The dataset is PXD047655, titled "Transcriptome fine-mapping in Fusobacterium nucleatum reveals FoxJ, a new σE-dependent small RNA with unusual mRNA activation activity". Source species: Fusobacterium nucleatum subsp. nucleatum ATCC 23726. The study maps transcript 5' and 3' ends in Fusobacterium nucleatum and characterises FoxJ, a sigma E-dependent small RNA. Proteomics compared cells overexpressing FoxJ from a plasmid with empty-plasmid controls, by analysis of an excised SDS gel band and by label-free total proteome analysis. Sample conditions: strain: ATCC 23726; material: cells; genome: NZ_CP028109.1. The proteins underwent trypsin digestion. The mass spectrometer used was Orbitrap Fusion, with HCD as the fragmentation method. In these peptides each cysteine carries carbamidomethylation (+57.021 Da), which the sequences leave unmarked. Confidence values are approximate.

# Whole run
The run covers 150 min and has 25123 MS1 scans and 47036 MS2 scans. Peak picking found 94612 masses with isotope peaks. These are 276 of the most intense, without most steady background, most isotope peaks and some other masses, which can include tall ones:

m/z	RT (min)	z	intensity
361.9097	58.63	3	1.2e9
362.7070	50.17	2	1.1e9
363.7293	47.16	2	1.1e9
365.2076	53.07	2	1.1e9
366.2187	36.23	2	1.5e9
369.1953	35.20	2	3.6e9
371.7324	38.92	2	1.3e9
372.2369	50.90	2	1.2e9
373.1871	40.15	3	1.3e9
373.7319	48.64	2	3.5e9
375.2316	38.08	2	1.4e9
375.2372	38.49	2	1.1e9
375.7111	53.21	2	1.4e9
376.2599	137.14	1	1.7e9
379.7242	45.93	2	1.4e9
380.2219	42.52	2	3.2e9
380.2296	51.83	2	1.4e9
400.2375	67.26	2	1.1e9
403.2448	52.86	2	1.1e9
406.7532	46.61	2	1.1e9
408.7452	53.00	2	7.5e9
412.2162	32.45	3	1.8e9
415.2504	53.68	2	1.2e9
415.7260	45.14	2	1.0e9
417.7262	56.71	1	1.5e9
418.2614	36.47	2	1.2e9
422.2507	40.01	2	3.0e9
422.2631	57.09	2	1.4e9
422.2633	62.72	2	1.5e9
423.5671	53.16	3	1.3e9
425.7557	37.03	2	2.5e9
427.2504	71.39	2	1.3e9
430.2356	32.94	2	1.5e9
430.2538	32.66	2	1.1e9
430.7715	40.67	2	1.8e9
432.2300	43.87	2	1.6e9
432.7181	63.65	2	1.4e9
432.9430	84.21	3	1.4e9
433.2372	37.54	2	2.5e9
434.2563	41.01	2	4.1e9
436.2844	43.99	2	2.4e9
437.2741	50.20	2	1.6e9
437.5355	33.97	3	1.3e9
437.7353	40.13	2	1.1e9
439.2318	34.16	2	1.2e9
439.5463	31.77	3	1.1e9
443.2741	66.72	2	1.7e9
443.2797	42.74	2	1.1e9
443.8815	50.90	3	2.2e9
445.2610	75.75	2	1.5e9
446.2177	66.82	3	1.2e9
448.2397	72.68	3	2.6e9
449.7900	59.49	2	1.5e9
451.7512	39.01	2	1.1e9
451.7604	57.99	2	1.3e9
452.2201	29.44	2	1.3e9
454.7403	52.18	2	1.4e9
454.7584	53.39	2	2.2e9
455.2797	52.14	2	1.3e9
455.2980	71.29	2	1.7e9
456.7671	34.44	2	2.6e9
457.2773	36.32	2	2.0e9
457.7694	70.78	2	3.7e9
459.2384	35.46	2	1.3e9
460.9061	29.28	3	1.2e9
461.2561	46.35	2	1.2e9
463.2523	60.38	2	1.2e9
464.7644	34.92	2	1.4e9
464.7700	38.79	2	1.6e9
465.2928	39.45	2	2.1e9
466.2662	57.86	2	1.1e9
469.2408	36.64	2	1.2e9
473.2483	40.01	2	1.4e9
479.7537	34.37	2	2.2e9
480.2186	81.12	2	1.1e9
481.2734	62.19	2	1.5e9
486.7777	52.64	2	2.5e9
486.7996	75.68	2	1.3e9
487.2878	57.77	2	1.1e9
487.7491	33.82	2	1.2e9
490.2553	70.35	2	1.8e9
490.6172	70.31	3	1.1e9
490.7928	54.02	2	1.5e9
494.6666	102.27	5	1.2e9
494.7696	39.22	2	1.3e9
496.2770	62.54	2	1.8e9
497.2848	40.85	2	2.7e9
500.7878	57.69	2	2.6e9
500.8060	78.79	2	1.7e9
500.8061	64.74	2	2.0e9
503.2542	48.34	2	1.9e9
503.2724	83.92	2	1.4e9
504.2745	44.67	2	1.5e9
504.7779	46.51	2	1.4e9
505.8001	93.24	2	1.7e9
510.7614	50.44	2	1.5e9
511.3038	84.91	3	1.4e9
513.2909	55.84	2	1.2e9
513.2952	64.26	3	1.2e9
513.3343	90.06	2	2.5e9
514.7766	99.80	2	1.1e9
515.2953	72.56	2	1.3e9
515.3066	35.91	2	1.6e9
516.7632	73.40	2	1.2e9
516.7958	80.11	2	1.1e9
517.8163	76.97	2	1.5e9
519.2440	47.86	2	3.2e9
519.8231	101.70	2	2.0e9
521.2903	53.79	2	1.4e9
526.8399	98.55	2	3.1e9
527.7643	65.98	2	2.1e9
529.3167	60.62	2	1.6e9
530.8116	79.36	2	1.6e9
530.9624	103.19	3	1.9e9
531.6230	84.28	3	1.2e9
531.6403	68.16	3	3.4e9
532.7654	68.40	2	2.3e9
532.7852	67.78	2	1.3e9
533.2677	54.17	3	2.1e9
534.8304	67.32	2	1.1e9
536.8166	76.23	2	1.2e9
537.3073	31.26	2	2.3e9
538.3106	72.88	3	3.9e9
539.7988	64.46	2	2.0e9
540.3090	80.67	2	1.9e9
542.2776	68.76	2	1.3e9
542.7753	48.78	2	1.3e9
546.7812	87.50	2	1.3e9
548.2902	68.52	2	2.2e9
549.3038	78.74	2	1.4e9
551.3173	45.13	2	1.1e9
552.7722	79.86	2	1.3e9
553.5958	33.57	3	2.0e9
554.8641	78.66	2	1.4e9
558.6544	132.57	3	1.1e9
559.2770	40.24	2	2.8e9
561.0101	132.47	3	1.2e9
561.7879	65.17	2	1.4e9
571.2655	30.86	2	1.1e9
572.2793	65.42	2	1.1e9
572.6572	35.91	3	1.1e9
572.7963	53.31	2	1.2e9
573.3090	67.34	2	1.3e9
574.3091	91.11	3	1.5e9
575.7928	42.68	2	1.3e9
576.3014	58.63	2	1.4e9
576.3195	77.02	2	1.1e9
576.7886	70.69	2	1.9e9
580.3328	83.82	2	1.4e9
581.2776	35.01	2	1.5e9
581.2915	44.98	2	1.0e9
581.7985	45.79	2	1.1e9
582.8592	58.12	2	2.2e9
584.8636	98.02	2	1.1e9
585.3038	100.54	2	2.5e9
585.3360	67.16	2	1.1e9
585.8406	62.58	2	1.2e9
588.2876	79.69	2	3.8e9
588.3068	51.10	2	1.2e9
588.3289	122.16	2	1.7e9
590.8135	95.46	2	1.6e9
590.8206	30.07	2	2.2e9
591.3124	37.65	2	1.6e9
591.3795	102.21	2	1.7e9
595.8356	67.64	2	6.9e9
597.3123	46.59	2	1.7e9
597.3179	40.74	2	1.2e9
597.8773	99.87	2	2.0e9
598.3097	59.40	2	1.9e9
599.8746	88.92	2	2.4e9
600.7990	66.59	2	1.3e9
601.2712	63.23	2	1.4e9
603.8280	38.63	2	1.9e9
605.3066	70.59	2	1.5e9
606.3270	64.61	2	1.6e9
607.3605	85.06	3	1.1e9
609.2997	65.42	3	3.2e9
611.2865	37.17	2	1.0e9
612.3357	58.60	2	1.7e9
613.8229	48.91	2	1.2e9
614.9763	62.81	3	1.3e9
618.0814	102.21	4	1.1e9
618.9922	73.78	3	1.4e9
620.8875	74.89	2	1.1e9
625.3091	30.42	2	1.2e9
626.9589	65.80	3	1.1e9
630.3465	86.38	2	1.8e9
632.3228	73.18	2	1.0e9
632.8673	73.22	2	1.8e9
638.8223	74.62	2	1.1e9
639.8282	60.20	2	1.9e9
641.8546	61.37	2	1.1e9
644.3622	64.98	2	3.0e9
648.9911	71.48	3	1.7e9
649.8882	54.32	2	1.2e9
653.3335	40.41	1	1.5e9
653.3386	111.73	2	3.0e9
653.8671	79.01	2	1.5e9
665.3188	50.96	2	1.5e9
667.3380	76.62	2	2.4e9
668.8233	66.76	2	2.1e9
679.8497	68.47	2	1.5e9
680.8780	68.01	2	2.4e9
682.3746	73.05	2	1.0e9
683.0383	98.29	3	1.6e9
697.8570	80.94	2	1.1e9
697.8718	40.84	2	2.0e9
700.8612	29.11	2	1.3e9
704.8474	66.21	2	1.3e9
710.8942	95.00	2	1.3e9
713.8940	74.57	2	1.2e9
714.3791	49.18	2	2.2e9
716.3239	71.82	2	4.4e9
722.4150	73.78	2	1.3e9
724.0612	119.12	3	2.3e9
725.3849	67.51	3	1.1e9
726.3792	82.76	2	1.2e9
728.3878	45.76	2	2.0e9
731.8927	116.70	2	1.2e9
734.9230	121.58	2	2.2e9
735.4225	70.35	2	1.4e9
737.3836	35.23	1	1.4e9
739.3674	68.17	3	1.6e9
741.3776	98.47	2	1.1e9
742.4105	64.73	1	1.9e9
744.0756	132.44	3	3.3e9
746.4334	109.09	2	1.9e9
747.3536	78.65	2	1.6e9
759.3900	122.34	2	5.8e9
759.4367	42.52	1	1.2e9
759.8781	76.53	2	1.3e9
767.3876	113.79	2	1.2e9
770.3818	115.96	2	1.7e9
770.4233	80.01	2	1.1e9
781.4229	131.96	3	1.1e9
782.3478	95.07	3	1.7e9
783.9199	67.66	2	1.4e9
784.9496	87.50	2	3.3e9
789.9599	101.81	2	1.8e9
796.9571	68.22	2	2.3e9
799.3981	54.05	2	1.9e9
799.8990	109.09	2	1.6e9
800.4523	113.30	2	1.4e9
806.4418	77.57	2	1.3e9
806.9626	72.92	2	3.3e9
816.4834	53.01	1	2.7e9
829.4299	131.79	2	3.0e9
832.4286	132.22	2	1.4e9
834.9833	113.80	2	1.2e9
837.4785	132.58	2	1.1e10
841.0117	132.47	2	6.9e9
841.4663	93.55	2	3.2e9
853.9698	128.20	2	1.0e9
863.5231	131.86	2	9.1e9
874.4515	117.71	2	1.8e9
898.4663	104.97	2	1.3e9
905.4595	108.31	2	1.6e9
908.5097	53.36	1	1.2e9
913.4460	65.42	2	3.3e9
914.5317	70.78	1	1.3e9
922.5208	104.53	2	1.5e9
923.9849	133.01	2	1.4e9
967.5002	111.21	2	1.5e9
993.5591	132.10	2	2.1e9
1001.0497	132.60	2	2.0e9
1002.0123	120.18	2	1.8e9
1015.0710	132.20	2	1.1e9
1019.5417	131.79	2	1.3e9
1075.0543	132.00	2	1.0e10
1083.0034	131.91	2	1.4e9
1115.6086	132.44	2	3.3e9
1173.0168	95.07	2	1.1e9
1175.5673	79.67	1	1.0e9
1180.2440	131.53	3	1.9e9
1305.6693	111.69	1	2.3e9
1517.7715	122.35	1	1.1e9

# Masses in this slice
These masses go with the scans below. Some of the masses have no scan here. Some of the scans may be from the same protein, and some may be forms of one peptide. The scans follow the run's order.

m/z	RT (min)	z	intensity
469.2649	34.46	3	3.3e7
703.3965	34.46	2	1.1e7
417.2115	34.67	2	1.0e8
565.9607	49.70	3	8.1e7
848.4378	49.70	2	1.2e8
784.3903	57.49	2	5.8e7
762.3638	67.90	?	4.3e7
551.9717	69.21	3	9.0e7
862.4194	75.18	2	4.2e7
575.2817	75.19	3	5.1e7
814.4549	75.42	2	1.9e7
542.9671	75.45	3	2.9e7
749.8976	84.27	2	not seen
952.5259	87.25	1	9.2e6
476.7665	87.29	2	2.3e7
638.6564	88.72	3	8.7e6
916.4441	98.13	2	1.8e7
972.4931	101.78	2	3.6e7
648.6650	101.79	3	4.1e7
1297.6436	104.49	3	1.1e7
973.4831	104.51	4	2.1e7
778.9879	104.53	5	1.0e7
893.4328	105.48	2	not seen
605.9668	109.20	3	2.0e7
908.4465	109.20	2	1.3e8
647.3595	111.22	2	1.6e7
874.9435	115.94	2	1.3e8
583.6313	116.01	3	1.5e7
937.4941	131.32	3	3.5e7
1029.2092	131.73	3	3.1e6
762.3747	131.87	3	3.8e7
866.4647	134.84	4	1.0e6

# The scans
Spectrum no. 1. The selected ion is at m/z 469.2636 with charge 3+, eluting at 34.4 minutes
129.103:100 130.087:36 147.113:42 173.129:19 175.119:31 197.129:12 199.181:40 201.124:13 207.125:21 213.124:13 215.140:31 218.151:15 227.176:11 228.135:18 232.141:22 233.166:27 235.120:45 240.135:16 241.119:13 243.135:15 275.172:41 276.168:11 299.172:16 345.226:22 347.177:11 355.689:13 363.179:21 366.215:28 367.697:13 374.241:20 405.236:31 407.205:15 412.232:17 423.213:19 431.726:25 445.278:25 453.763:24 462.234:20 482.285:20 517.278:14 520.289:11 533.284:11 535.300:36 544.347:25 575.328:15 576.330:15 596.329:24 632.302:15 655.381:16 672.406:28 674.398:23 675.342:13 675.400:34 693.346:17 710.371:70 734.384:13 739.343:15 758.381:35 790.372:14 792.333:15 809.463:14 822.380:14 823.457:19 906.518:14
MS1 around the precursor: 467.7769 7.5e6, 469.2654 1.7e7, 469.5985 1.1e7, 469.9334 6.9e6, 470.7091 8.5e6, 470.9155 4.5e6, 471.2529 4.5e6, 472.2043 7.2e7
ID: KELEPHQVAVGAK (0.99)
Source protein: FAD dependent oxidoreductase (fixC, D5REM2)
Fragment assignments:
129.103,y1-H2O
130.087,y1-NH3
147.113,y1
201.124,y2-NH3
218.151,y2
228.135,int. AVG
240.135,b2-H2O
241.119,b2-NH3
275.172,y3
299.172,int. QVA
363.179,int. PHQ
367.697,b6++
374.241,y4
405.236,y8++
423.213,b7-NH3++
431.726,b7++
445.278,y5
453.763,y9++
533.284,int. PHQVA
544.347,y6
655.381,y7-NH3
672.406,y7
734.384,b6
809.463,y8
906.518,y9
Apparently also in the isolation window: ILNNHIGR (2+), giving y1 175.119, b2 227.176, y2 232.141, y3 345.226, y4 482.285, y5 596.329, y6 710.371, y7 823.457

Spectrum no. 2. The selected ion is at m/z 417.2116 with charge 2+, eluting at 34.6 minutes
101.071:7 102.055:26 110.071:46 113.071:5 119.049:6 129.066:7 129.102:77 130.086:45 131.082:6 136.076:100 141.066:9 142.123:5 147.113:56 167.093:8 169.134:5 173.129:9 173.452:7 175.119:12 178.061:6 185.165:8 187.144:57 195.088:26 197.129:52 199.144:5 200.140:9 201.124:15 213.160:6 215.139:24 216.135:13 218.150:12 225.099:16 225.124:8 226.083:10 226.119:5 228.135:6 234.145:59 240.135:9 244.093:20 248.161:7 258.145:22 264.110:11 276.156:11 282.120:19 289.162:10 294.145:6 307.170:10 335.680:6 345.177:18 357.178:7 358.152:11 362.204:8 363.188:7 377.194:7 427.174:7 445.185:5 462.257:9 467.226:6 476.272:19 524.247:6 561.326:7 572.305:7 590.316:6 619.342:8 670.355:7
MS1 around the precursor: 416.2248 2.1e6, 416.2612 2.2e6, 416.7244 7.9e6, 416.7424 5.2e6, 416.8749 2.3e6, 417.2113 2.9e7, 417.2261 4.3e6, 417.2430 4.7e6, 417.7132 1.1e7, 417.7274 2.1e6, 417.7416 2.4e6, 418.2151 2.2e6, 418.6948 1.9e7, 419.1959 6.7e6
ID: YGHSLEK (0.99)
Source protein: FAD dependent oxidoreductase (fixC, D5REM2)
Fragment assignments:
102.055,imm(E)
110.071,imm(H)
129.102,y1-H2O
130.086,y1-NH3
136.076,imm(Y)
147.113,y1
258.145,y2-H2O
264.110,int. GHS-H2O
276.156,y2
282.120,int. GHS
307.170,y5++
335.680,y6++
358.152,b3
427.174,b4-H2O
445.185,b4
467.226,int. HSLE
476.272,y4
670.355,y6

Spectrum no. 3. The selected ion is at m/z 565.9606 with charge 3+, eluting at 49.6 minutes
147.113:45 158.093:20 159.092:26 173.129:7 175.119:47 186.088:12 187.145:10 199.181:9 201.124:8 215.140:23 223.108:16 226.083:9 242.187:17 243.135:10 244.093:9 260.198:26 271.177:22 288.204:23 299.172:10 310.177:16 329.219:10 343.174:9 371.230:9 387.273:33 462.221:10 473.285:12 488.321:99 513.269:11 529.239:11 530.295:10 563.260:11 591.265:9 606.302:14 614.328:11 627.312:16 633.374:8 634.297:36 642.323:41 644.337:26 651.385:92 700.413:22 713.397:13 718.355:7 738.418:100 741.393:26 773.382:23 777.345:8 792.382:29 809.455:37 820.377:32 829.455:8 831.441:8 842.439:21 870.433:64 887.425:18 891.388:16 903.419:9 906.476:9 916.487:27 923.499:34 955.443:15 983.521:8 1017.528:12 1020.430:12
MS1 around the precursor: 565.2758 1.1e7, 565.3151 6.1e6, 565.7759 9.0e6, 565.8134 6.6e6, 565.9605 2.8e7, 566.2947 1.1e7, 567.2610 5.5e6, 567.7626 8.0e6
ID: KLSSNNENASYTVLR (0.99)
Source protein: FAD dependent oxidoreductase (fixC, D5REM2)
Fragment assignments:
158.093,y1-NH3
173.129,int. LS-CO
175.119,y1
186.088,int. NA
201.124,int. LS
226.083,int. NE-H2O
242.187,b2
244.093,int. NE
271.177,y2-NH3
288.204,y2
329.219,b3
387.273,y3
488.321,y4
513.269,b5-NH3
530.295,b5
627.312,b6-NH3
633.374,y5-H2O
644.337,b6
651.385,y5
738.418,y6
773.382,b7
809.455,y7
887.425,b8
906.476,y8-NH3
923.499,y8
Apparently also in the isolation window: RADEGIVELK (2+), giving y1 147.113, y2 260.198, b3 343.174, b5 529.239, b6 642.323, b7 741.393, b8 870.433, b9 983.521

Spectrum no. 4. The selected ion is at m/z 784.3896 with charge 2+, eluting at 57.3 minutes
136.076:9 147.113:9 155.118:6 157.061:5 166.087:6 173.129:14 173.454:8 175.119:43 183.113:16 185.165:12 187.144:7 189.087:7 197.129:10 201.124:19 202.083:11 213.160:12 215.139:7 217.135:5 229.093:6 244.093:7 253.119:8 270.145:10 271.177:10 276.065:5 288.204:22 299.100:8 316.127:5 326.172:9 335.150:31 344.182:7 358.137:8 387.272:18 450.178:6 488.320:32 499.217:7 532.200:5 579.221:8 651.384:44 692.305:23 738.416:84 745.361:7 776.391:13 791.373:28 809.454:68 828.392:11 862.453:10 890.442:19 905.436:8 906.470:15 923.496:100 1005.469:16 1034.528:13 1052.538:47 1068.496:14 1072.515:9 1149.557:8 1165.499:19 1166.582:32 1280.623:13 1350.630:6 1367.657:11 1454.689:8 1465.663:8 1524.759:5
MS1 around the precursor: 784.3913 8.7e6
Relative to scan 3, this peptide measures about 128.10 Da lighter. Recurring here: that scan's y1, y2, y3, y4, y5, y6, y7 and y8. Shifted by that mass: that scan's b3 to 201.124 (b2 here).
ID: LSSNNENASYTVLR (0.99)
Source protein: FAD dependent oxidoreductase (fixC, D5REM2)
Fragment assignments:
136.076,imm(Y)
173.129,a2
175.119,y1
183.113,b2-H2O
185.165,int. VL-CO
201.124,b2
202.083,int. SN
213.160,int. VL
229.093,int. NN
244.093,int. NE
270.145,b3-H2O
271.177,y2-NH3
288.204,y2
316.127,int. SNN
358.137,int. NNE
387.272,y3
488.320,y4
499.217,b5-NH3
651.384,y5
738.416,y6
809.454,y7
906.470,y8-NH3
923.496,y8
1034.528,y9-H2O
1052.538,y9
1149.557,y10-NH3
1166.582,y10
1280.623,y11
1350.630,y12-NH3
1367.657,y12
1454.689,y13

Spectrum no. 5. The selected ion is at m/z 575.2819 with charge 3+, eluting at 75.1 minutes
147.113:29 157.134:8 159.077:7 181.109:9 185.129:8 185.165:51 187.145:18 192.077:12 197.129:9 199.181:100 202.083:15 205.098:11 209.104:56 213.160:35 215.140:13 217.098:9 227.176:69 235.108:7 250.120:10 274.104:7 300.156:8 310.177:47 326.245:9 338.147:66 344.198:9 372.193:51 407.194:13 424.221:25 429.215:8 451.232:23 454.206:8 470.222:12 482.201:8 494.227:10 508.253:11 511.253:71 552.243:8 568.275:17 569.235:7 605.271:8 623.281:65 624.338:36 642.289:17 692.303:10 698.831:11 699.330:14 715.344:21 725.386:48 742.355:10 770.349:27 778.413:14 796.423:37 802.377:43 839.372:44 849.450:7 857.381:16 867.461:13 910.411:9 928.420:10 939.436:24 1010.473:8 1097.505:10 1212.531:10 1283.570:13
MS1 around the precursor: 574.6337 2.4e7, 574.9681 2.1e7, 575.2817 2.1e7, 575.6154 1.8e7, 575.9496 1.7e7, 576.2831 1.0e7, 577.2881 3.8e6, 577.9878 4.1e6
ID: AHEIGDFSAATLSNYK (0.99)
Source protein: FAD dependent oxidoreductase (fixC, D5REM2)
Fragment assignments:
147.113,y1
159.077,int. SA
181.109,a2
187.145,int. TL-CO
197.129,int. TL-H2O
202.083,int. SN
209.104,b2
215.140,int. TL
217.098,int. FS-H2O
235.108,int. FS
300.156,int. EIG
310.177,y2
338.147,b3
407.194,y3-NH3
424.221,y3
451.232,b4
494.227,y4-NH3
508.253,b5
511.253,y4
605.271,b6-H2O
623.281,b6
624.338,y5
698.831,b14-H2O++
699.330,b14-NH3++
725.386,y6
742.355,a7
770.349,b7
778.413,y7-H2O
796.423,y7
839.372,b8-H2O
849.450,y8-H2O
857.381,b8
867.461,y8
910.411,b9-H2O
928.420,b9

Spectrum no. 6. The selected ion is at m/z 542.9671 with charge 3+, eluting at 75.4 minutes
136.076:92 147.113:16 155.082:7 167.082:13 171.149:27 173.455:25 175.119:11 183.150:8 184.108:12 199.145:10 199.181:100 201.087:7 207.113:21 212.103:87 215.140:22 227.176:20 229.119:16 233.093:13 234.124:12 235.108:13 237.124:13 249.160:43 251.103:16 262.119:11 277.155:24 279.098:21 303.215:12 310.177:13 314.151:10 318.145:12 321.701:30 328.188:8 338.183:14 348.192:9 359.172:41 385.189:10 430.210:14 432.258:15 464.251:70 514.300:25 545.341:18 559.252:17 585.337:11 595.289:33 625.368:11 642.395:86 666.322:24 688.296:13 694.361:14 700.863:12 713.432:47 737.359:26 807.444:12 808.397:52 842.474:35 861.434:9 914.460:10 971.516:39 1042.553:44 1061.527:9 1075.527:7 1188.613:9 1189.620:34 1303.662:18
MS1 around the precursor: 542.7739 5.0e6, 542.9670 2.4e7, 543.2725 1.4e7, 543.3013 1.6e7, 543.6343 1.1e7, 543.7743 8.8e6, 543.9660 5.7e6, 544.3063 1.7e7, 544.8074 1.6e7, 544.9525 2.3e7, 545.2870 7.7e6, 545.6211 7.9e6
ID: IIPNFAEEAPIERK (0.99)
Source protein: FAD dependent oxidoreductase (fixC, D5REM2)
Fragment assignments:
147.113,y1
199.181,a2
227.176,b2
303.215,y2
321.701,y5++
359.172,int. PNF
430.210,int. PNFA
432.258,y3
545.341,y4
559.252,int. PNFAE
585.337,b5
625.368,y5-NH3
642.395,y5
688.296,int. PNFAEE
700.863,y12++
713.432,y6
842.474,y7
914.460,b8
971.516,y8
1042.553,y9
1189.620,y10
1303.662,y11
Apparently also in the isolation window: VVEILDVDKVEGADK (3+), giving b2 199.145, b3 328.188, y8 861.434, y10 1075.527, y11 1188.613

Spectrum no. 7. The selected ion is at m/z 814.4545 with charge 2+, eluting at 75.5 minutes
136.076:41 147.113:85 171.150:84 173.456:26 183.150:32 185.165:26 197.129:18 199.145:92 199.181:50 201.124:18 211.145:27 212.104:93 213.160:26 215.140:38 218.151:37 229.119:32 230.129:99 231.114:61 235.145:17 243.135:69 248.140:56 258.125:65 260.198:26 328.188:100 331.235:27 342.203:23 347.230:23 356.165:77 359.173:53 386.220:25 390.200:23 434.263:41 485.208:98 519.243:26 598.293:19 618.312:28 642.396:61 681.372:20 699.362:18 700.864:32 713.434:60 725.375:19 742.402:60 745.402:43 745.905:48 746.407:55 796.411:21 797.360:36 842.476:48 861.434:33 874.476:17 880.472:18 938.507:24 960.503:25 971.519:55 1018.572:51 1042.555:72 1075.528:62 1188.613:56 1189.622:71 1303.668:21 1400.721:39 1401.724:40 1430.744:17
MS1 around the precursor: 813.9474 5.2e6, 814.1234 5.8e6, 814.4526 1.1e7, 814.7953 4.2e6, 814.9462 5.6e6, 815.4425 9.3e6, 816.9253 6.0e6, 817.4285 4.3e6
ID: IIPNFAEEAPIERK at M+1 (0.90)
Source protein: FAD dependent oxidoreductase (fixC, D5REM2)
Fragment assignments:
147.113,y1
199.181,a2
359.173,int. PNF
642.396,y5
700.864,y12++
713.434,y6
842.476,y7
971.519,y8
1042.555,y9
1189.622,y10
1303.668,y11
1400.721,y12
1401.724,y12 isotope

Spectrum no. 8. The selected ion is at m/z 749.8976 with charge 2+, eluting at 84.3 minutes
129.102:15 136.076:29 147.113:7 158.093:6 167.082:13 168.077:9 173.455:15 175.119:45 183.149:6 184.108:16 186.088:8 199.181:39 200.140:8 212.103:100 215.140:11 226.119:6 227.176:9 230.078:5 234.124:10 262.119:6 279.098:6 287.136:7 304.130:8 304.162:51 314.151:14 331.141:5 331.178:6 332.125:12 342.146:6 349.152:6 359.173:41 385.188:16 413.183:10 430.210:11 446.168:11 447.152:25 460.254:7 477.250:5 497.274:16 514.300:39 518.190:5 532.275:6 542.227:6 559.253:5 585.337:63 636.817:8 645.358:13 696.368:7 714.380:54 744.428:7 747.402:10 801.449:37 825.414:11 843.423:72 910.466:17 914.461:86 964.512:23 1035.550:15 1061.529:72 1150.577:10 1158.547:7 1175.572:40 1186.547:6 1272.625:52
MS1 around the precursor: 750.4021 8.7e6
Relative to scan 6, this peptide measures about 128.10 Da lighter. Shared peaks include scan 6's b2, b5 and b8. Moved by the same mass: that scan's y2 to 175.119 (y1 here), y3 to 304.162 (y2 here), y5 to 514.300 (y4 here), y7 to 714.380 (y6 here), y8 to 843.423 (y7 here).
ID: IIPNFAEEAPIER (0.99)
Source protein: FAD dependent oxidoreductase (fixC, D5REM2)
Fragment assignments:
158.093,y1-NH3
175.119,y1
184.108,int. PN-CO
199.181,a2
212.103,int. PN
227.176,b2
234.124,int. NF-CO
262.119,int. NF
287.136,y2-NH3
304.162,y2
359.173,int. PNF
430.210,int. PNFA
497.274,y4-NH3
514.300,y4
559.253,int. PNFAE
585.337,b5
636.817,y11++
696.368,y6-H2O
714.380,y6
825.414,y7-H2O
843.423,y7
914.461,b8
1061.529,y9
1158.547,y10-NH3
1175.572,y10
1272.625,y11

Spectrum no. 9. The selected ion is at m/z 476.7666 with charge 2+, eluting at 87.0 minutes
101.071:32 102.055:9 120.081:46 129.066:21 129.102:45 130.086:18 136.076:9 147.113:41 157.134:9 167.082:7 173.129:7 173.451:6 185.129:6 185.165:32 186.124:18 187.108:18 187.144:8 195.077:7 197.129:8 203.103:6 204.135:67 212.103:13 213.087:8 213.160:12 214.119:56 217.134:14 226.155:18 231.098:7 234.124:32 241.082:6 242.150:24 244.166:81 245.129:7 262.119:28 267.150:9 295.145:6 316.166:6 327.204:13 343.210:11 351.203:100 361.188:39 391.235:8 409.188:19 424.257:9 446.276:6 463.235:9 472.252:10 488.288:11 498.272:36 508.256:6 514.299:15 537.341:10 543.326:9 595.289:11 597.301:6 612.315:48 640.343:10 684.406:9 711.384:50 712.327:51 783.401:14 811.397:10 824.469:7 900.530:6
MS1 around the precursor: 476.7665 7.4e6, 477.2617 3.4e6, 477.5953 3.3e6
ID: GAIVNFFGK (0.99)
Source protein: Lipid A biosynthesis (KDO)2-(Lauroyl)-lipid IVA acyltransferase (htrB, D5RA60)
Fragment assignments:
101.071,a2
120.081,imm(F)
129.066,b2
129.102,y1-H2O
130.086,y1-NH3
147.113,y1
157.134,int. AI-CO
185.129,int. AI
185.165,int. IV-CO
186.124,y2-H2O
187.108,y2-NH3
204.135,y2
213.160,int. IV
214.119,int. VN
234.124,int. NF-CO
242.150,b3
262.119,int. NF
267.150,int. FF-CO
295.145,int. FF
327.204,int. IVN
351.203,y3
361.188,int. VNF
409.188,int. NFF
498.272,y4
508.256,int. VNFF
595.289,y5-NH3
612.315,y5
711.384,y6
824.469,y7

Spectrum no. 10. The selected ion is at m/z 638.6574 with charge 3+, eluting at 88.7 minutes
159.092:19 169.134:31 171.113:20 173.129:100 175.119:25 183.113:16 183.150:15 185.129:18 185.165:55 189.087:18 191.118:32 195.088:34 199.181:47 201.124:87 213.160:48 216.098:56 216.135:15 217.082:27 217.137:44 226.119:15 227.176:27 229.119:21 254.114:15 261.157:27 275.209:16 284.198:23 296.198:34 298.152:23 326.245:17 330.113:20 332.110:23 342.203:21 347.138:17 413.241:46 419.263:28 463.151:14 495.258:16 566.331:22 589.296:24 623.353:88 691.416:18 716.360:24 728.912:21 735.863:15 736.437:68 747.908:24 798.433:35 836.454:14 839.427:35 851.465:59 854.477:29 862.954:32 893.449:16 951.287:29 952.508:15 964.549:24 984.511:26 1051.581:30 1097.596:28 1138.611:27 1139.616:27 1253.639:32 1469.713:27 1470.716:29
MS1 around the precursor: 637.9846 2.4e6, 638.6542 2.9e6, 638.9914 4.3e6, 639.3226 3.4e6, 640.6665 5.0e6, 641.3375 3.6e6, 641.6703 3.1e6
ID: ISLMSEDSSLDIGFGSKK (0.99)
Source protein: FAD dependent oxidoreductase (fixC, D5REM2)
Fragment assignments:
173.129,a2
183.113,b2-H2O
201.124,b2
275.209,y2
296.198,b3-H2O
332.110,int. SED
342.203,int. LDI
419.263,y4
463.151,int. MSED
566.331,y5
623.353,y6
736.437,y7
851.465,y8
964.549,y9
1051.581,y10
1138.611,y11
1139.616,y11 isotope
1253.639,y12
1469.713,y14
1470.716,y14 isotope

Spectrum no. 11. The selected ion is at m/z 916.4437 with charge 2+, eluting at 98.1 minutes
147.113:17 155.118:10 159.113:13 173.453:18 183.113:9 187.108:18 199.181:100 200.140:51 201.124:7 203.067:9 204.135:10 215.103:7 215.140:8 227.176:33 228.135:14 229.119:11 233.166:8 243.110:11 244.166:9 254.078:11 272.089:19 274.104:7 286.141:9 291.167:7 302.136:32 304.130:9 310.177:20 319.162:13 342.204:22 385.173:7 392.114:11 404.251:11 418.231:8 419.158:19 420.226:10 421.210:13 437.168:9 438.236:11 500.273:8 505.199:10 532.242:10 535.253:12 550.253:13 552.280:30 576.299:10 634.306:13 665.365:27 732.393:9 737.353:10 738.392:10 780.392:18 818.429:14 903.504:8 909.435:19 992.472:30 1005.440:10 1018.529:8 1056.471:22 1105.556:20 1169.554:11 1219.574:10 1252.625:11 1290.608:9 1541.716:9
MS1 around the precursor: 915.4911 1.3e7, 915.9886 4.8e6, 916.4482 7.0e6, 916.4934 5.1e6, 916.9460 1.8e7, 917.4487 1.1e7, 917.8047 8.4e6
ID: LIDSSFIM(+15.99)EDLNQYK (0.99)
Source protein: FAD dependent oxidoreductase (fixC, D5REM2)
Fragment assignments:
147.113,y1
199.181,a2
227.176,b2
310.177,y2
342.204,b3
392.114,int. M(+15.99)ED
420.226,y3-H2O
421.210,y3-NH3
437.168,int. DSSF
438.236,y3
505.199,int. IM(+15.99)ED
535.253,y4-NH3
552.280,y4
665.365,y5
780.392,y6
909.435,y7
992.472,y8-CH4SO
1056.471,y8
1105.556,y9-CH4SO
1169.554,y9
1252.625,y10-CH4SO
1541.716,y13-CH4SO
Apparently also in the isolation window: SVDVAAATLEEDDQELK (2+), giving b2 187.108, b3 302.136, y8 1005.440, y10 1219.574, y11 1290.608

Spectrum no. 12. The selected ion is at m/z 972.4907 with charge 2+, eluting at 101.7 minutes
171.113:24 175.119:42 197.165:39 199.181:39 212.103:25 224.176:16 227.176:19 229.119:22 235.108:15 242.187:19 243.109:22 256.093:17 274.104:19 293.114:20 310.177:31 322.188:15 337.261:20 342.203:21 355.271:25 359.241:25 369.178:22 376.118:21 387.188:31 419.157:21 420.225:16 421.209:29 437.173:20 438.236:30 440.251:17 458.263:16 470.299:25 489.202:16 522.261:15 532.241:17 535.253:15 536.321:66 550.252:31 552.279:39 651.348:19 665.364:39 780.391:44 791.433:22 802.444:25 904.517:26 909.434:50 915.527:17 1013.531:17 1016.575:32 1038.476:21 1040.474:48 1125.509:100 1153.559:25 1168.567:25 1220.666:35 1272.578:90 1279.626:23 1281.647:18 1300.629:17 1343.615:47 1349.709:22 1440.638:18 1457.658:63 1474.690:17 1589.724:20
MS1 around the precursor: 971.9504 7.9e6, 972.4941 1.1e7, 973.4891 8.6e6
Compared with scan 11, this peptide measures about 112.09 Da heavier. Shared peaks include scan 11's y2, y3, y4, y5, y6 and y7.
ID: KLIDSSFIMEDLNQYK (0.99)
Source protein: FAD dependent oxidoreductase (fixC, D5REM2)
Fragment assignments:
224.176,b2-H2O
242.187,b2
310.177,y2
337.261,b3-H2O
342.203,int. LID
355.271,b3
376.118,int. MED
420.225,y3-H2O
421.209,y3-NH3
438.236,y3
470.299,b4
489.202,int. IMED
535.253,y4-NH3
552.279,y4
665.364,y5
780.391,y6
791.433,b7
904.517,b8
909.434,y7
1040.474,y8
1153.559,y9
1279.626,b11
1300.629,y10
1457.658,y12-NH3
1474.690,y12
1589.724,y13
Apparently also in the isolation window: LGTDVNAFSEEEDTLFR (2+), giving b2 171.113, y1 175.119, y2 322.188, b4 387.188, y4 536.321, y5 651.348, y8 1038.476, y9 1125.509, y10 1272.578, y11 1343.615

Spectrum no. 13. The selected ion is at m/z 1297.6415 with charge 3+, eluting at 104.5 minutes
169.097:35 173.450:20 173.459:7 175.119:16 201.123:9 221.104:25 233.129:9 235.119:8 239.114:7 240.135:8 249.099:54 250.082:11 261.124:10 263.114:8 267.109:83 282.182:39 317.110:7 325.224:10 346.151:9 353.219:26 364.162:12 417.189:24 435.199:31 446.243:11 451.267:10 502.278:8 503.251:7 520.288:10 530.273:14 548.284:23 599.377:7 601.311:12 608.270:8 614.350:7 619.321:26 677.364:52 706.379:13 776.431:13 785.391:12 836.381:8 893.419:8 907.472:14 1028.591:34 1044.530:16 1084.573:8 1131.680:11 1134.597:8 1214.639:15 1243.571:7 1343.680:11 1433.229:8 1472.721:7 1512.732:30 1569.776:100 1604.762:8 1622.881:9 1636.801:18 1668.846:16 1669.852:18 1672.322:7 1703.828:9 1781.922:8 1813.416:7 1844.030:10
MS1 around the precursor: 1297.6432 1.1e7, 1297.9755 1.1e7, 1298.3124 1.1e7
ID: EHPAIAPYLEGGTSIEYSGHLVPEEGLHMVPELYR (0.99)
Source protein: FAD dependent oxidoreductase (fixC, D5REM2)
Fragment assignments:
169.097,int. PA
175.119,y1
201.123,int. SI
233.129,int. PY-CO
235.119,int. HP
239.114,a2
249.099,b2-H2O
261.124,int. PY
267.109,b2
282.182,int. PAI
346.151,b3-H2O
353.219,int. PAIA
364.162,b3
417.189,b4-H2O
435.199,b4
451.267,y3
503.251,int. PYLE
520.288,a5
530.273,b5-H2O
548.284,b5
601.311,b6-H2O
619.321,b6
677.364,y5
776.431,y6
785.391,y13++
907.472,y7
1044.530,y8
1214.639,y10
1343.680,y11
1472.721,y12
1569.776,y13
1636.801,y29++
1668.846,y14
1669.852,y14 isotope
1672.322,y30++
1781.922,y15

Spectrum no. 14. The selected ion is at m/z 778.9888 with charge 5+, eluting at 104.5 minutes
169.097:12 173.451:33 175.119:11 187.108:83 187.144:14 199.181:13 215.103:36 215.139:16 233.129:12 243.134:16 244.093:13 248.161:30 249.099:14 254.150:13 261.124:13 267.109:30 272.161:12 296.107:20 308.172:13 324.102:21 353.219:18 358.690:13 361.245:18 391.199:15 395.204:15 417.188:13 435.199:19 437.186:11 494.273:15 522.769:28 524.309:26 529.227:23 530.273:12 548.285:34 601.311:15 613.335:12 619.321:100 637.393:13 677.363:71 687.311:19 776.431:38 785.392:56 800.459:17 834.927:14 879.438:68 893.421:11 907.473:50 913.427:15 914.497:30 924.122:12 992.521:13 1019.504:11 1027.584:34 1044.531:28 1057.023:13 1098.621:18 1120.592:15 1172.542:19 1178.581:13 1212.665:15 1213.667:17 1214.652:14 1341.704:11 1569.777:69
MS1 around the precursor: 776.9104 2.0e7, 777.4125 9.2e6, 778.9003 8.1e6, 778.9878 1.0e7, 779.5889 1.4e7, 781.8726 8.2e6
The same neutral mass as scan 13, at another charge and at about the same time. The peaks in common include scan 13's b6, y1, y5, y6, y7, y8, y13 and y13++.
ID: EHPAIAPYLEGGTSIEYSGHLVPEEGLHMVPELYR (0.99)
Source protein: FAD dependent oxidoreductase (fixC, D5REM2)
Fragment assignments:
169.097,int. PA
175.119,y1
215.139,int. LE-CO
233.129,int. PY-CO
243.134,int. LE
244.093,int. EGG
249.099,b2-H2O
261.124,int. PY
267.109,b2
308.172,int. GHL
353.219,int. PAIA
358.690,b7++
395.204,int. SGHL
417.188,b4-H2O
435.199,b4
522.769,y8++
530.273,b5-H2O
548.285,b5
601.311,b6-H2O
613.335,int. PAIAPY
619.321,b6
677.363,y5
776.431,y6
785.392,y13++
834.927,y14++
879.438,b8
907.473,y7
924.122,y25+++
992.521,b9
1044.531,y8
1178.581,b11
1569.777,y13
Apparently also in the isolation window: DVENALNYLYITK (2+), giving b2 215.103, y2 248.161, y3 361.245, y4 524.309, b5 529.227, y5 637.393, y6 800.459, y7 914.497, y8 1027.584, y9 1098.621, y10 1212.665, y11 1341.704

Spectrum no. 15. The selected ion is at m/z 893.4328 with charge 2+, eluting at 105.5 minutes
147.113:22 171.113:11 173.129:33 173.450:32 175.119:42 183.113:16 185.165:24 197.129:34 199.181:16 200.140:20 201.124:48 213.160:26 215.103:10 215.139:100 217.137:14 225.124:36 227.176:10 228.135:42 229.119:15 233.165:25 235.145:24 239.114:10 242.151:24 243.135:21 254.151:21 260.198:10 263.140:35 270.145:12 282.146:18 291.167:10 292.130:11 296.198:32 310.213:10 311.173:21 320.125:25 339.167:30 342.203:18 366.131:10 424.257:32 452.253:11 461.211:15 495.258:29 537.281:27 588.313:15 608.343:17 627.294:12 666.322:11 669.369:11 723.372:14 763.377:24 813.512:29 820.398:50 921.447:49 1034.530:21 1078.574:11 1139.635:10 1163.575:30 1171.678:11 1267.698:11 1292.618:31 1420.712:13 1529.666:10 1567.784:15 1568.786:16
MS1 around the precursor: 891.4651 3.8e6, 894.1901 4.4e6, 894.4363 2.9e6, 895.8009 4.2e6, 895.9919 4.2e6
Compared with scan 10, the neutral mass is about 128.10 Da lighter. Recurring here: scan 10's b2. Moved by the same mass: scan 10's y2 to 147.113 (y1 here), y4 to 291.167 (y3 here), y6 to 495.258 (y5 here), y7 to 608.343 (y6 here), y8 to 723.372 (y7 here).
ID: ISLMSEDSSLDIGFGSK (0.90)
Source protein: FAD dependent oxidoreductase (fixC, D5REM2)
Fragment assignments:
147.113,y1
173.129,a2
183.113,b2-H2O
201.124,b2
291.167,y3
296.198,b3-H2O
495.258,y5
608.343,y6
723.372,y7

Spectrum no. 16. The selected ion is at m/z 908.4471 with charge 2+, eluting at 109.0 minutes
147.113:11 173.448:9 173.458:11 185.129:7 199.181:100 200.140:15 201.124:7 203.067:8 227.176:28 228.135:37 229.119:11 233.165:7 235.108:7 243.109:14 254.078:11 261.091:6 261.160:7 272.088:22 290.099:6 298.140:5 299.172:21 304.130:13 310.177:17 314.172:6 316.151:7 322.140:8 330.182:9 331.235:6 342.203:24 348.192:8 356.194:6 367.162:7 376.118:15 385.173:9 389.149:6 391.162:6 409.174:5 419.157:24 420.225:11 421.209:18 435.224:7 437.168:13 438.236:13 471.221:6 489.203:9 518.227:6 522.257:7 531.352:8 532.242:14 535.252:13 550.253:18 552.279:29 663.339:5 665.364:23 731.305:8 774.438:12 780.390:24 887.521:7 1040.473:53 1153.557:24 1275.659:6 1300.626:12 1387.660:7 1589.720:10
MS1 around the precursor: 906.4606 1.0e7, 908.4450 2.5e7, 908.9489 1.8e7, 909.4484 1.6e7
Against scan 11, this peptide measures about 15.99 Da lighter. Recurring here: scan 11's b2, b3, y1, y2, y3, y4, y5 and y6. Moved by the same mass: that scan's y8 to 1040.473, y9 to 1153.557.
ID: LIDSSFIMEDLNQYK (0.99)
Source protein: FAD dependent oxidoreductase (fixC, D5REM2)
Fragment assignments:
147.113,y1
199.181,a2
201.124,int. ID-CO
203.067,int. DS
227.176,b2
229.119,int. ID
233.165,int. FI-CO
235.108,int. SF
243.109,int. NQ
261.091,int. ME
261.160,int. FI
272.088,int. DSS-H2O
290.099,int. DSS
298.140,int. IDS-H2O
304.130,int. SSF-H2O
310.177,y2
316.151,int. IDS
322.140,int. SSF
330.182,int. SFI-H2O
342.203,b3
348.192,int. SFI
356.194,int. LNQ
376.118,int. MED
420.225,y3-H2O
421.209,y3-NH3
435.224,int. SSFI
437.168,int. DSSF
438.236,y3
471.221,int. DLNQ
489.203,int. IMED
535.252,y4-NH3
552.279,y4
663.339,b6
665.364,y5
780.390,y6
1040.473,y8
1153.557,y9
1300.626,y10
1387.660,y11
1589.720,y13
Apparently also in the isolation window: NLALEMQEIGADSIAIK (2+), giving b2 228.135, b3 299.172, y3 331.235, y5 531.352, y8 774.438, y9 887.521, y12 1275.659

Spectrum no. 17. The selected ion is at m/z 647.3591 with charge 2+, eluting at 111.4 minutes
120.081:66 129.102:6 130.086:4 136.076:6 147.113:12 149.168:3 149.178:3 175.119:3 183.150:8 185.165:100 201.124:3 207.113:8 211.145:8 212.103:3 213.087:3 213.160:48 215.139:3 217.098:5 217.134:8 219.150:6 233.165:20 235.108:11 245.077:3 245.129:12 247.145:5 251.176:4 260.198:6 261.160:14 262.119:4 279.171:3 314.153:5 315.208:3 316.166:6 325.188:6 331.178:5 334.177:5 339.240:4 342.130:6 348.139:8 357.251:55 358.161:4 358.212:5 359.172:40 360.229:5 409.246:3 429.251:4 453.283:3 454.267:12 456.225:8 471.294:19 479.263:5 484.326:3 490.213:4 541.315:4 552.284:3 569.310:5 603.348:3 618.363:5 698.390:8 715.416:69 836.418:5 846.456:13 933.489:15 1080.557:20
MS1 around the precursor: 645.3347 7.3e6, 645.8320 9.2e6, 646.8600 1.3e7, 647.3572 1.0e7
ID: IVFSMPFNPLK at M+1 (0.90)
Source protein: Methyltransferase domain protein (HMPREF0397_1776, D5REZ1)
Fragment assignments:
120.081,imm(F)
129.102,y1-H2O
130.086,y1-NH3
147.113,y1
183.150,int. PL-CO
185.165,a2
207.113,int. FS-CO
211.145,int. PL
212.103,int. NP
213.160,b2
217.098,int. FS-H2O
217.134,int. PF-CO
219.150,int. VF-CO
235.108,int. FS
245.129,int. PF
247.145,int. VF
260.198,y2
262.119,int. FN
316.166,int. VFS-H2O
325.188,int. NPL
334.177,int. VFS
339.240,y3-H2O
357.251,y3
358.212,y6++
359.172,int. PFN
360.229,b3
429.251,b4-H2O
453.283,y4-H2O
454.267,y4-NH3
456.225,int. PFNP
471.294,y4
490.213,int. MPFN
569.310,int. PFNPL
618.363,y5
698.390,y6-NH3
715.416,y6
846.456,y7
933.489,y8
1080.557,y9

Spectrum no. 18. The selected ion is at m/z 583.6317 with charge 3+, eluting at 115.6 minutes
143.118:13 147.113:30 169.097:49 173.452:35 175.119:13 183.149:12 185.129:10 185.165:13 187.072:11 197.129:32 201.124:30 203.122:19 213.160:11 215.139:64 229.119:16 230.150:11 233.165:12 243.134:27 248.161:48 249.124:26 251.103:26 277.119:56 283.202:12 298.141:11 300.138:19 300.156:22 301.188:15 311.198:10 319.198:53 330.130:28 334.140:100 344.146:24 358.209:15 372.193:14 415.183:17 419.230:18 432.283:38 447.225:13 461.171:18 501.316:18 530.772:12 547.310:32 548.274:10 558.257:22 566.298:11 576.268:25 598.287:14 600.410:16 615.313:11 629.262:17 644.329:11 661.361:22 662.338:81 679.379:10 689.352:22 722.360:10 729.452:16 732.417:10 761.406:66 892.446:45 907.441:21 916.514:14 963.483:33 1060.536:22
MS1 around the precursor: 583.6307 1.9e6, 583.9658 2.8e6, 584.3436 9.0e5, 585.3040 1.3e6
ID: EIFEGLPAMVDDIATK (0.99)
Source protein: FAD dependent oxidoreductase (fixC, D5REM2)
Fragment assignments:
147.113,y1
169.097,int. PA
185.129,int. IA
187.072,int. EG
201.124,int. DI-CO
215.139,a2
229.119,int. DI
230.150,y2-H2O
243.134,b2
248.161,y2
249.124,int. FE-CO
277.119,int. FE
300.138,int. PAM
300.156,int. EGL
301.188,y3-H2O
319.198,y3
330.130,int. VDD
334.140,int. FEG
344.146,int. DDI
372.193,b3-H2O
415.183,int. DDIA
432.283,y4
447.225,int. IFEG
461.171,int. MVDD
530.772,y10++
547.310,y5
548.274,a5
558.257,b5-H2O
576.268,b5
629.262,int. PAMVDD
644.329,y6-H2O
661.361,a6
662.338,y6
689.352,b6
761.406,y7
892.446,y8
963.483,y9
1060.536,y10

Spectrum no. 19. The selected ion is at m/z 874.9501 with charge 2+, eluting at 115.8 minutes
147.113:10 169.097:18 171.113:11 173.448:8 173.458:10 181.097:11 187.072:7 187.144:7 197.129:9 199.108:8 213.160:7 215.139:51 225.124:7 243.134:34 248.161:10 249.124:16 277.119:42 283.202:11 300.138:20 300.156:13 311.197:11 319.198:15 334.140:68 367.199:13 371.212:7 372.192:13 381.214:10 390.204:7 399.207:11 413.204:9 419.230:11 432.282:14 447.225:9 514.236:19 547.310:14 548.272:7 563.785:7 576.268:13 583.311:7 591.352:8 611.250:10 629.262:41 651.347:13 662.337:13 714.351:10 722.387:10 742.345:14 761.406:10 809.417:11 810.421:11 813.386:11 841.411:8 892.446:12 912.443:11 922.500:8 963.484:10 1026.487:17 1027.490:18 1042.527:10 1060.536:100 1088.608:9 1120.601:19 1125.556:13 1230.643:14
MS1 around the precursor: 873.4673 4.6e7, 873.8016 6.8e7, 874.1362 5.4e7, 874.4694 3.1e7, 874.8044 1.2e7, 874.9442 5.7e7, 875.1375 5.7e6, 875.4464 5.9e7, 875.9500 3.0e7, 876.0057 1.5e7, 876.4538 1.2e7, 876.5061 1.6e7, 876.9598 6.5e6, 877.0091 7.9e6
Same neutral mass as scan 18, at another charge and at about the same time. Shared peaks include scan 18's y3, y4, y5, y6, y7, y8, y9 and y10.
ID: EIFEGLPAMVDDIATK (0.90)
Source protein: FAD dependent oxidoreductase (fixC, D5REM2)
Fragment assignments:
147.113,y1
215.139,a2
225.124,b2-H2O
243.134,b2
248.161,y2
300.138,int. PAM
300.156,int. EGL
319.198,y3
334.140,int. FEG
372.192,b3-H2O
390.204,b3
399.207,int. PAMV
432.282,y4
447.225,int. IFEG
514.236,int. PAMVD
547.310,y5
548.272,a5
576.268,b5
629.262,int. PAMVDD
662.337,y6
761.406,y7
810.421,y15++
892.446,y8
963.484,y9
1042.527,y10-H2O
1060.536,y10
1230.643,y12

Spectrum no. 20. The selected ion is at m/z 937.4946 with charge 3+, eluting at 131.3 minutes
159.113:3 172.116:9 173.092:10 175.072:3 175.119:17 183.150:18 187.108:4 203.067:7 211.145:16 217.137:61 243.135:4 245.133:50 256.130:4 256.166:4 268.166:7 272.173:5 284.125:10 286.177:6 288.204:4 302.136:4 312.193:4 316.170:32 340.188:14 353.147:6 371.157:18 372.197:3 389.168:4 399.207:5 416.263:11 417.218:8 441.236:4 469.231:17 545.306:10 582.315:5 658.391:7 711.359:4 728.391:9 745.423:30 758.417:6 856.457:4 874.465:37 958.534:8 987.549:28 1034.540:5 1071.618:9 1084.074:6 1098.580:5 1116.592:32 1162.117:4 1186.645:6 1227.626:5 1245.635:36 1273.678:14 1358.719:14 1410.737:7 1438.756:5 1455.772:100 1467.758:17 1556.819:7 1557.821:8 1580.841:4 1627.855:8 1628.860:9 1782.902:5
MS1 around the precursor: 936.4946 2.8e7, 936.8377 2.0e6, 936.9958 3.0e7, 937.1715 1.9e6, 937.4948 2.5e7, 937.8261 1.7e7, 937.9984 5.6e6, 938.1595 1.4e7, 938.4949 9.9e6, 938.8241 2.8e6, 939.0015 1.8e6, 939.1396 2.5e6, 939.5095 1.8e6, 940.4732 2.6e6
ID: DSVSVGVVATLSDIGHSDLSINQLLDR (0.99)
Source protein: FAD dependent oxidoreductase (fixC, D5REM2)
Fragment assignments:
175.072,a2
175.119,y1
203.067,b2
284.125,b3-H2O
302.136,b3
371.157,b4-H2O
389.168,b4
758.417,y6
958.534,y8
1034.540,y19++
1071.618,y9
1084.074,y20++
1162.117,y22++
1186.645,y10
1273.678,y11
1410.737,y12
1467.758,y13
1580.841,y14
1782.902,y16
Apparently also in the isolation window: MLATPLEEIESLEQLR (2+), giving b2 245.133, y2 288.204, b3 316.170, y3 416.263, b4 417.218, y4 545.306, y5 658.391, y6 745.423, y7 874.465, y8 987.549, y9 1116.592, y10 1245.635, y11 1358.719, y12 1455.772, y13 1556.819, y14 1627.855

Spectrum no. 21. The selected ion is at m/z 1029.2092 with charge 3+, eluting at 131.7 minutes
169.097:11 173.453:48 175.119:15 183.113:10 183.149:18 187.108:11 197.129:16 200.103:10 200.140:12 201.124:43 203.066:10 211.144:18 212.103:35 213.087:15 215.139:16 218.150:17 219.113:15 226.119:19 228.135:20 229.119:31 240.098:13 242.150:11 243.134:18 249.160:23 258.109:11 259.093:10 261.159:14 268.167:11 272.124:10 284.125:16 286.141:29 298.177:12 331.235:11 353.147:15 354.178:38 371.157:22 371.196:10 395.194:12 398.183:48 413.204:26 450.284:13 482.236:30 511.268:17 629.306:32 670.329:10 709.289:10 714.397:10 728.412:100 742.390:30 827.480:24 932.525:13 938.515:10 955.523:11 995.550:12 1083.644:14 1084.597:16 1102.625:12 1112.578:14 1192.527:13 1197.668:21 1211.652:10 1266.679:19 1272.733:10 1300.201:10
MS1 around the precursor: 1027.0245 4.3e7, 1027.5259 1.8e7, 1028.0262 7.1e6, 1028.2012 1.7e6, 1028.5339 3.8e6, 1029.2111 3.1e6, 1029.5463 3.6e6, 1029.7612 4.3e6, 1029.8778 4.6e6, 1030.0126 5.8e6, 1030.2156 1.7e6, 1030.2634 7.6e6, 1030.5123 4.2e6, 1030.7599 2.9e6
ID: DSVSVGVVATLSDIGHSDLSINQLLDRFK (0.60)
Source protein: FAD dependent oxidoreductase (fixC, D5REM2), if the peptide is right
Fragment assignments:
203.066,b2
284.125,b3-H2O
371.157,b4-H2O
450.284,y3

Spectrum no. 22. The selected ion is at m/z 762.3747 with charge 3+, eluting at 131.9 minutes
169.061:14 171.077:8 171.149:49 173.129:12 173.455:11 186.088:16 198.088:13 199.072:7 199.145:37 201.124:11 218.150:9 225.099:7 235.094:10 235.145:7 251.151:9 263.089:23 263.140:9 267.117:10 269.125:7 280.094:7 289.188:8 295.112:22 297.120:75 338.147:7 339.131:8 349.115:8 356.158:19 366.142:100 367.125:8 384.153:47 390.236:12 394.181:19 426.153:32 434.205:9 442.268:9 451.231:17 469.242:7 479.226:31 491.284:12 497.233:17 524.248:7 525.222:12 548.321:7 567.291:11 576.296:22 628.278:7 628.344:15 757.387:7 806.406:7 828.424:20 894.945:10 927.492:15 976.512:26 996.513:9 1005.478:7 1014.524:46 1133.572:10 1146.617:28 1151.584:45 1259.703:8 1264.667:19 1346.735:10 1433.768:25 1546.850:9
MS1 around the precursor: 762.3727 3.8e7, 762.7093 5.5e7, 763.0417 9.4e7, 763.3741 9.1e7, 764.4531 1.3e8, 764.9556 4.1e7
ID: (-17.03)-QGQSLMMYVIHSVAEHTTAAK (0.99)
Source protein: FAD dependent oxidoreductase (fixC, D5REM2)
Fragment assignments:
169.061,b2
186.088,int. GQ
201.124,y2-NH3
218.150,y2
225.099,int. HS
235.094,int. MM-CO
235.145,int. YV-CO
251.151,int. IH
263.089,int. MM
263.140,int. YV
267.117,int. MY-CO
269.125,a3
280.094,b3-NH3
289.188,y3
295.112,int. MY
297.120,b3
338.147,int. AEH
356.158,a4
366.142,b4-H2O
367.125,b4-NH3
384.153,b4
390.236,y4
394.181,int. MYV
426.153,int. MMY
469.242,a5
479.226,b5-H2O
491.284,y5
497.233,b5
525.222,int. MMYV
567.291,y11-H2O++
576.296,y11++
628.278,b6
628.344,y6
757.387,y7
828.424,y8
894.945,y16++
927.492,y9
996.513,y10-H2O
1014.524,y10
1133.572,y11-H2O
1151.584,y11
1264.667,y12
Apparently also in the isolation window: VVVTGLGLISSLGIGLEESWKK (3+), giving b2 199.145, y4 548.321, y6 806.406, y8 976.512, y10 1146.617, y11 1259.703, y12 1346.735, y13 1433.768, y14 1546.850

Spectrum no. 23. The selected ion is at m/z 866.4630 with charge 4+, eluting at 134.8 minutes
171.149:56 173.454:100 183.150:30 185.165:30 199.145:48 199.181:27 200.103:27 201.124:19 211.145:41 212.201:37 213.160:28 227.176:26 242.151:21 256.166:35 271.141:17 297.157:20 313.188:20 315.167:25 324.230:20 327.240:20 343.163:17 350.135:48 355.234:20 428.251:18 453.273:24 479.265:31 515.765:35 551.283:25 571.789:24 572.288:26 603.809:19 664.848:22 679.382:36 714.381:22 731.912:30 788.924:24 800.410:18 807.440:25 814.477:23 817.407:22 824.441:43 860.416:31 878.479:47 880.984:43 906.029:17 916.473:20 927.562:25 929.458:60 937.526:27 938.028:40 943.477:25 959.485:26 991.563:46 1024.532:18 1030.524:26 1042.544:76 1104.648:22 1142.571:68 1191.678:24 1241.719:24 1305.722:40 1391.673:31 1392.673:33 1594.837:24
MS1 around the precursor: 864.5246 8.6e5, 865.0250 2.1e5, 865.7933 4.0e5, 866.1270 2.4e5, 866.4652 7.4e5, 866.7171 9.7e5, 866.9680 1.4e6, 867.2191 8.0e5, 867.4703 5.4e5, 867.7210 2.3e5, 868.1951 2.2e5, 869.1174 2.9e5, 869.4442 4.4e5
ID: VVGVSATGEELYADVVILADGVNSLLAQSLGM(+15.99)KK (0.99)
Source protein: FAD dependent oxidoreductase (fixC, D5REM2)
Fragment assignments:
171.149,a2
199.145,b2
256.166,b3
271.141,int. GVN
297.157,int. NSL-H2O
313.188,int. LAQ
315.167,int. NSL
327.240,a4
343.163,int. ADGV
350.135,int. YAD
355.234,b4
428.251,int. NSLL
479.265,y4
679.382,y6
788.924,y15++
800.410,b9
807.440,y7
814.477,y8-CH4SO
824.441,y16++
878.479,y8
880.984,y17++
927.562,y9-CH4SO
929.458,b10
937.526,y18++
938.028,y18++ isotope
991.563,y9
1024.532,b11-H2O
1042.544,b11
1104.648,y10
1191.678,y11
1241.719,y12-CH4SO
1305.722,y12
1391.673,b14
1392.673,b14 isotope

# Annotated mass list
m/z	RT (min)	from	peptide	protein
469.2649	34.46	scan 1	KELEPHQVAVGAK	fixC
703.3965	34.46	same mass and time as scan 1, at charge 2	KELEPHQVAVGAK	fixC
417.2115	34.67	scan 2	YGHSLEK	fixC
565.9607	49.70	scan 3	KLSSNNENASYTVLR	fixC
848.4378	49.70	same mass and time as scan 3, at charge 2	KLSSNNENASYTVLR	fixC
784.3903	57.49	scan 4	LSSNNENASYTVLR	fixC
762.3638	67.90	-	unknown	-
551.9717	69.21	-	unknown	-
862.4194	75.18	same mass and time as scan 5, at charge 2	AHEIGDFSAATLSNYK	fixC
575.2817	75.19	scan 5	AHEIGDFSAATLSNYK	fixC
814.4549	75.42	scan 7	IIPNFAEEAPIERK at M+1	fixC
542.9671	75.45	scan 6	IIPNFAEEAPIERK	fixC
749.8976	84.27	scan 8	IIPNFAEEAPIER	fixC
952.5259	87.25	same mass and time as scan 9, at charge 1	GAIVNFFGK	htrB
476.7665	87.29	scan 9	GAIVNFFGK	htrB
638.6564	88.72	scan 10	ISLMSEDSSLDIGFGSKK	fixC
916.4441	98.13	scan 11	LIDSSFIM(+15.99)EDLNQYK	fixC
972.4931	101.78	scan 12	KLIDSSFIMEDLNQYK	fixC
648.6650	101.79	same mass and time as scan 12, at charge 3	KLIDSSFIMEDLNQYK	fixC
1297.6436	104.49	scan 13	EHPAIAPYLEGGTSIEYSGHLVPEEGLHMVPELYR	fixC
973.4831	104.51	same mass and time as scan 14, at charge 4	EHPAIAPYLEGGTSIEYSGHLVPEEGLHMVPELYR	fixC
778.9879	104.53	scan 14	EHPAIAPYLEGGTSIEYSGHLVPEEGLHMVPELYR	fixC
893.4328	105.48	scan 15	ISLMSEDSSLDIGFGSK	fixC
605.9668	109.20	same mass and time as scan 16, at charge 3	LIDSSFIMEDLNQYK	fixC
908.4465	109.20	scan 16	LIDSSFIMEDLNQYK	fixC
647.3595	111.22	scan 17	IVFSMPFNPLK at M+1	Methyltransferase domain protein (D5REZ1)
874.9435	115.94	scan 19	EIFEGLPAMVDDIATK	fixC
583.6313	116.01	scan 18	EIFEGLPAMVDDIATK	fixC
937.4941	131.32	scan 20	DSVSVGVVATLSDIGHSDLSINQLLDR	fixC
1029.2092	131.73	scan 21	DSVSVGVVATLSDIGHSDLSINQLLDRFK (uncertain)	fixC, if the peptide is right
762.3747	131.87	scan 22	(-17.03)-QGQSLMMYVIHSVAEHTTAAK	fixC
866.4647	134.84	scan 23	VVGVSATGEELYADVVILADGVNSLLAQSLGM(+15.99)KK	fixC

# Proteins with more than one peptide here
- Scans 1, 2, 3, 4, 5, 6, 7, 8, 10, 11, 12, 13, 14, 15, 16, 18, 19, 20, 22 and 23: 16 peptides of FAD dependent oxidoreductase (fixC, D5REM2). These scans cover residues 51-71, 77-108, 142-187, 232-258, 261-295, 335-366, 376-391 and 399-419 of its 431 residues. Scan 21 may belong here too.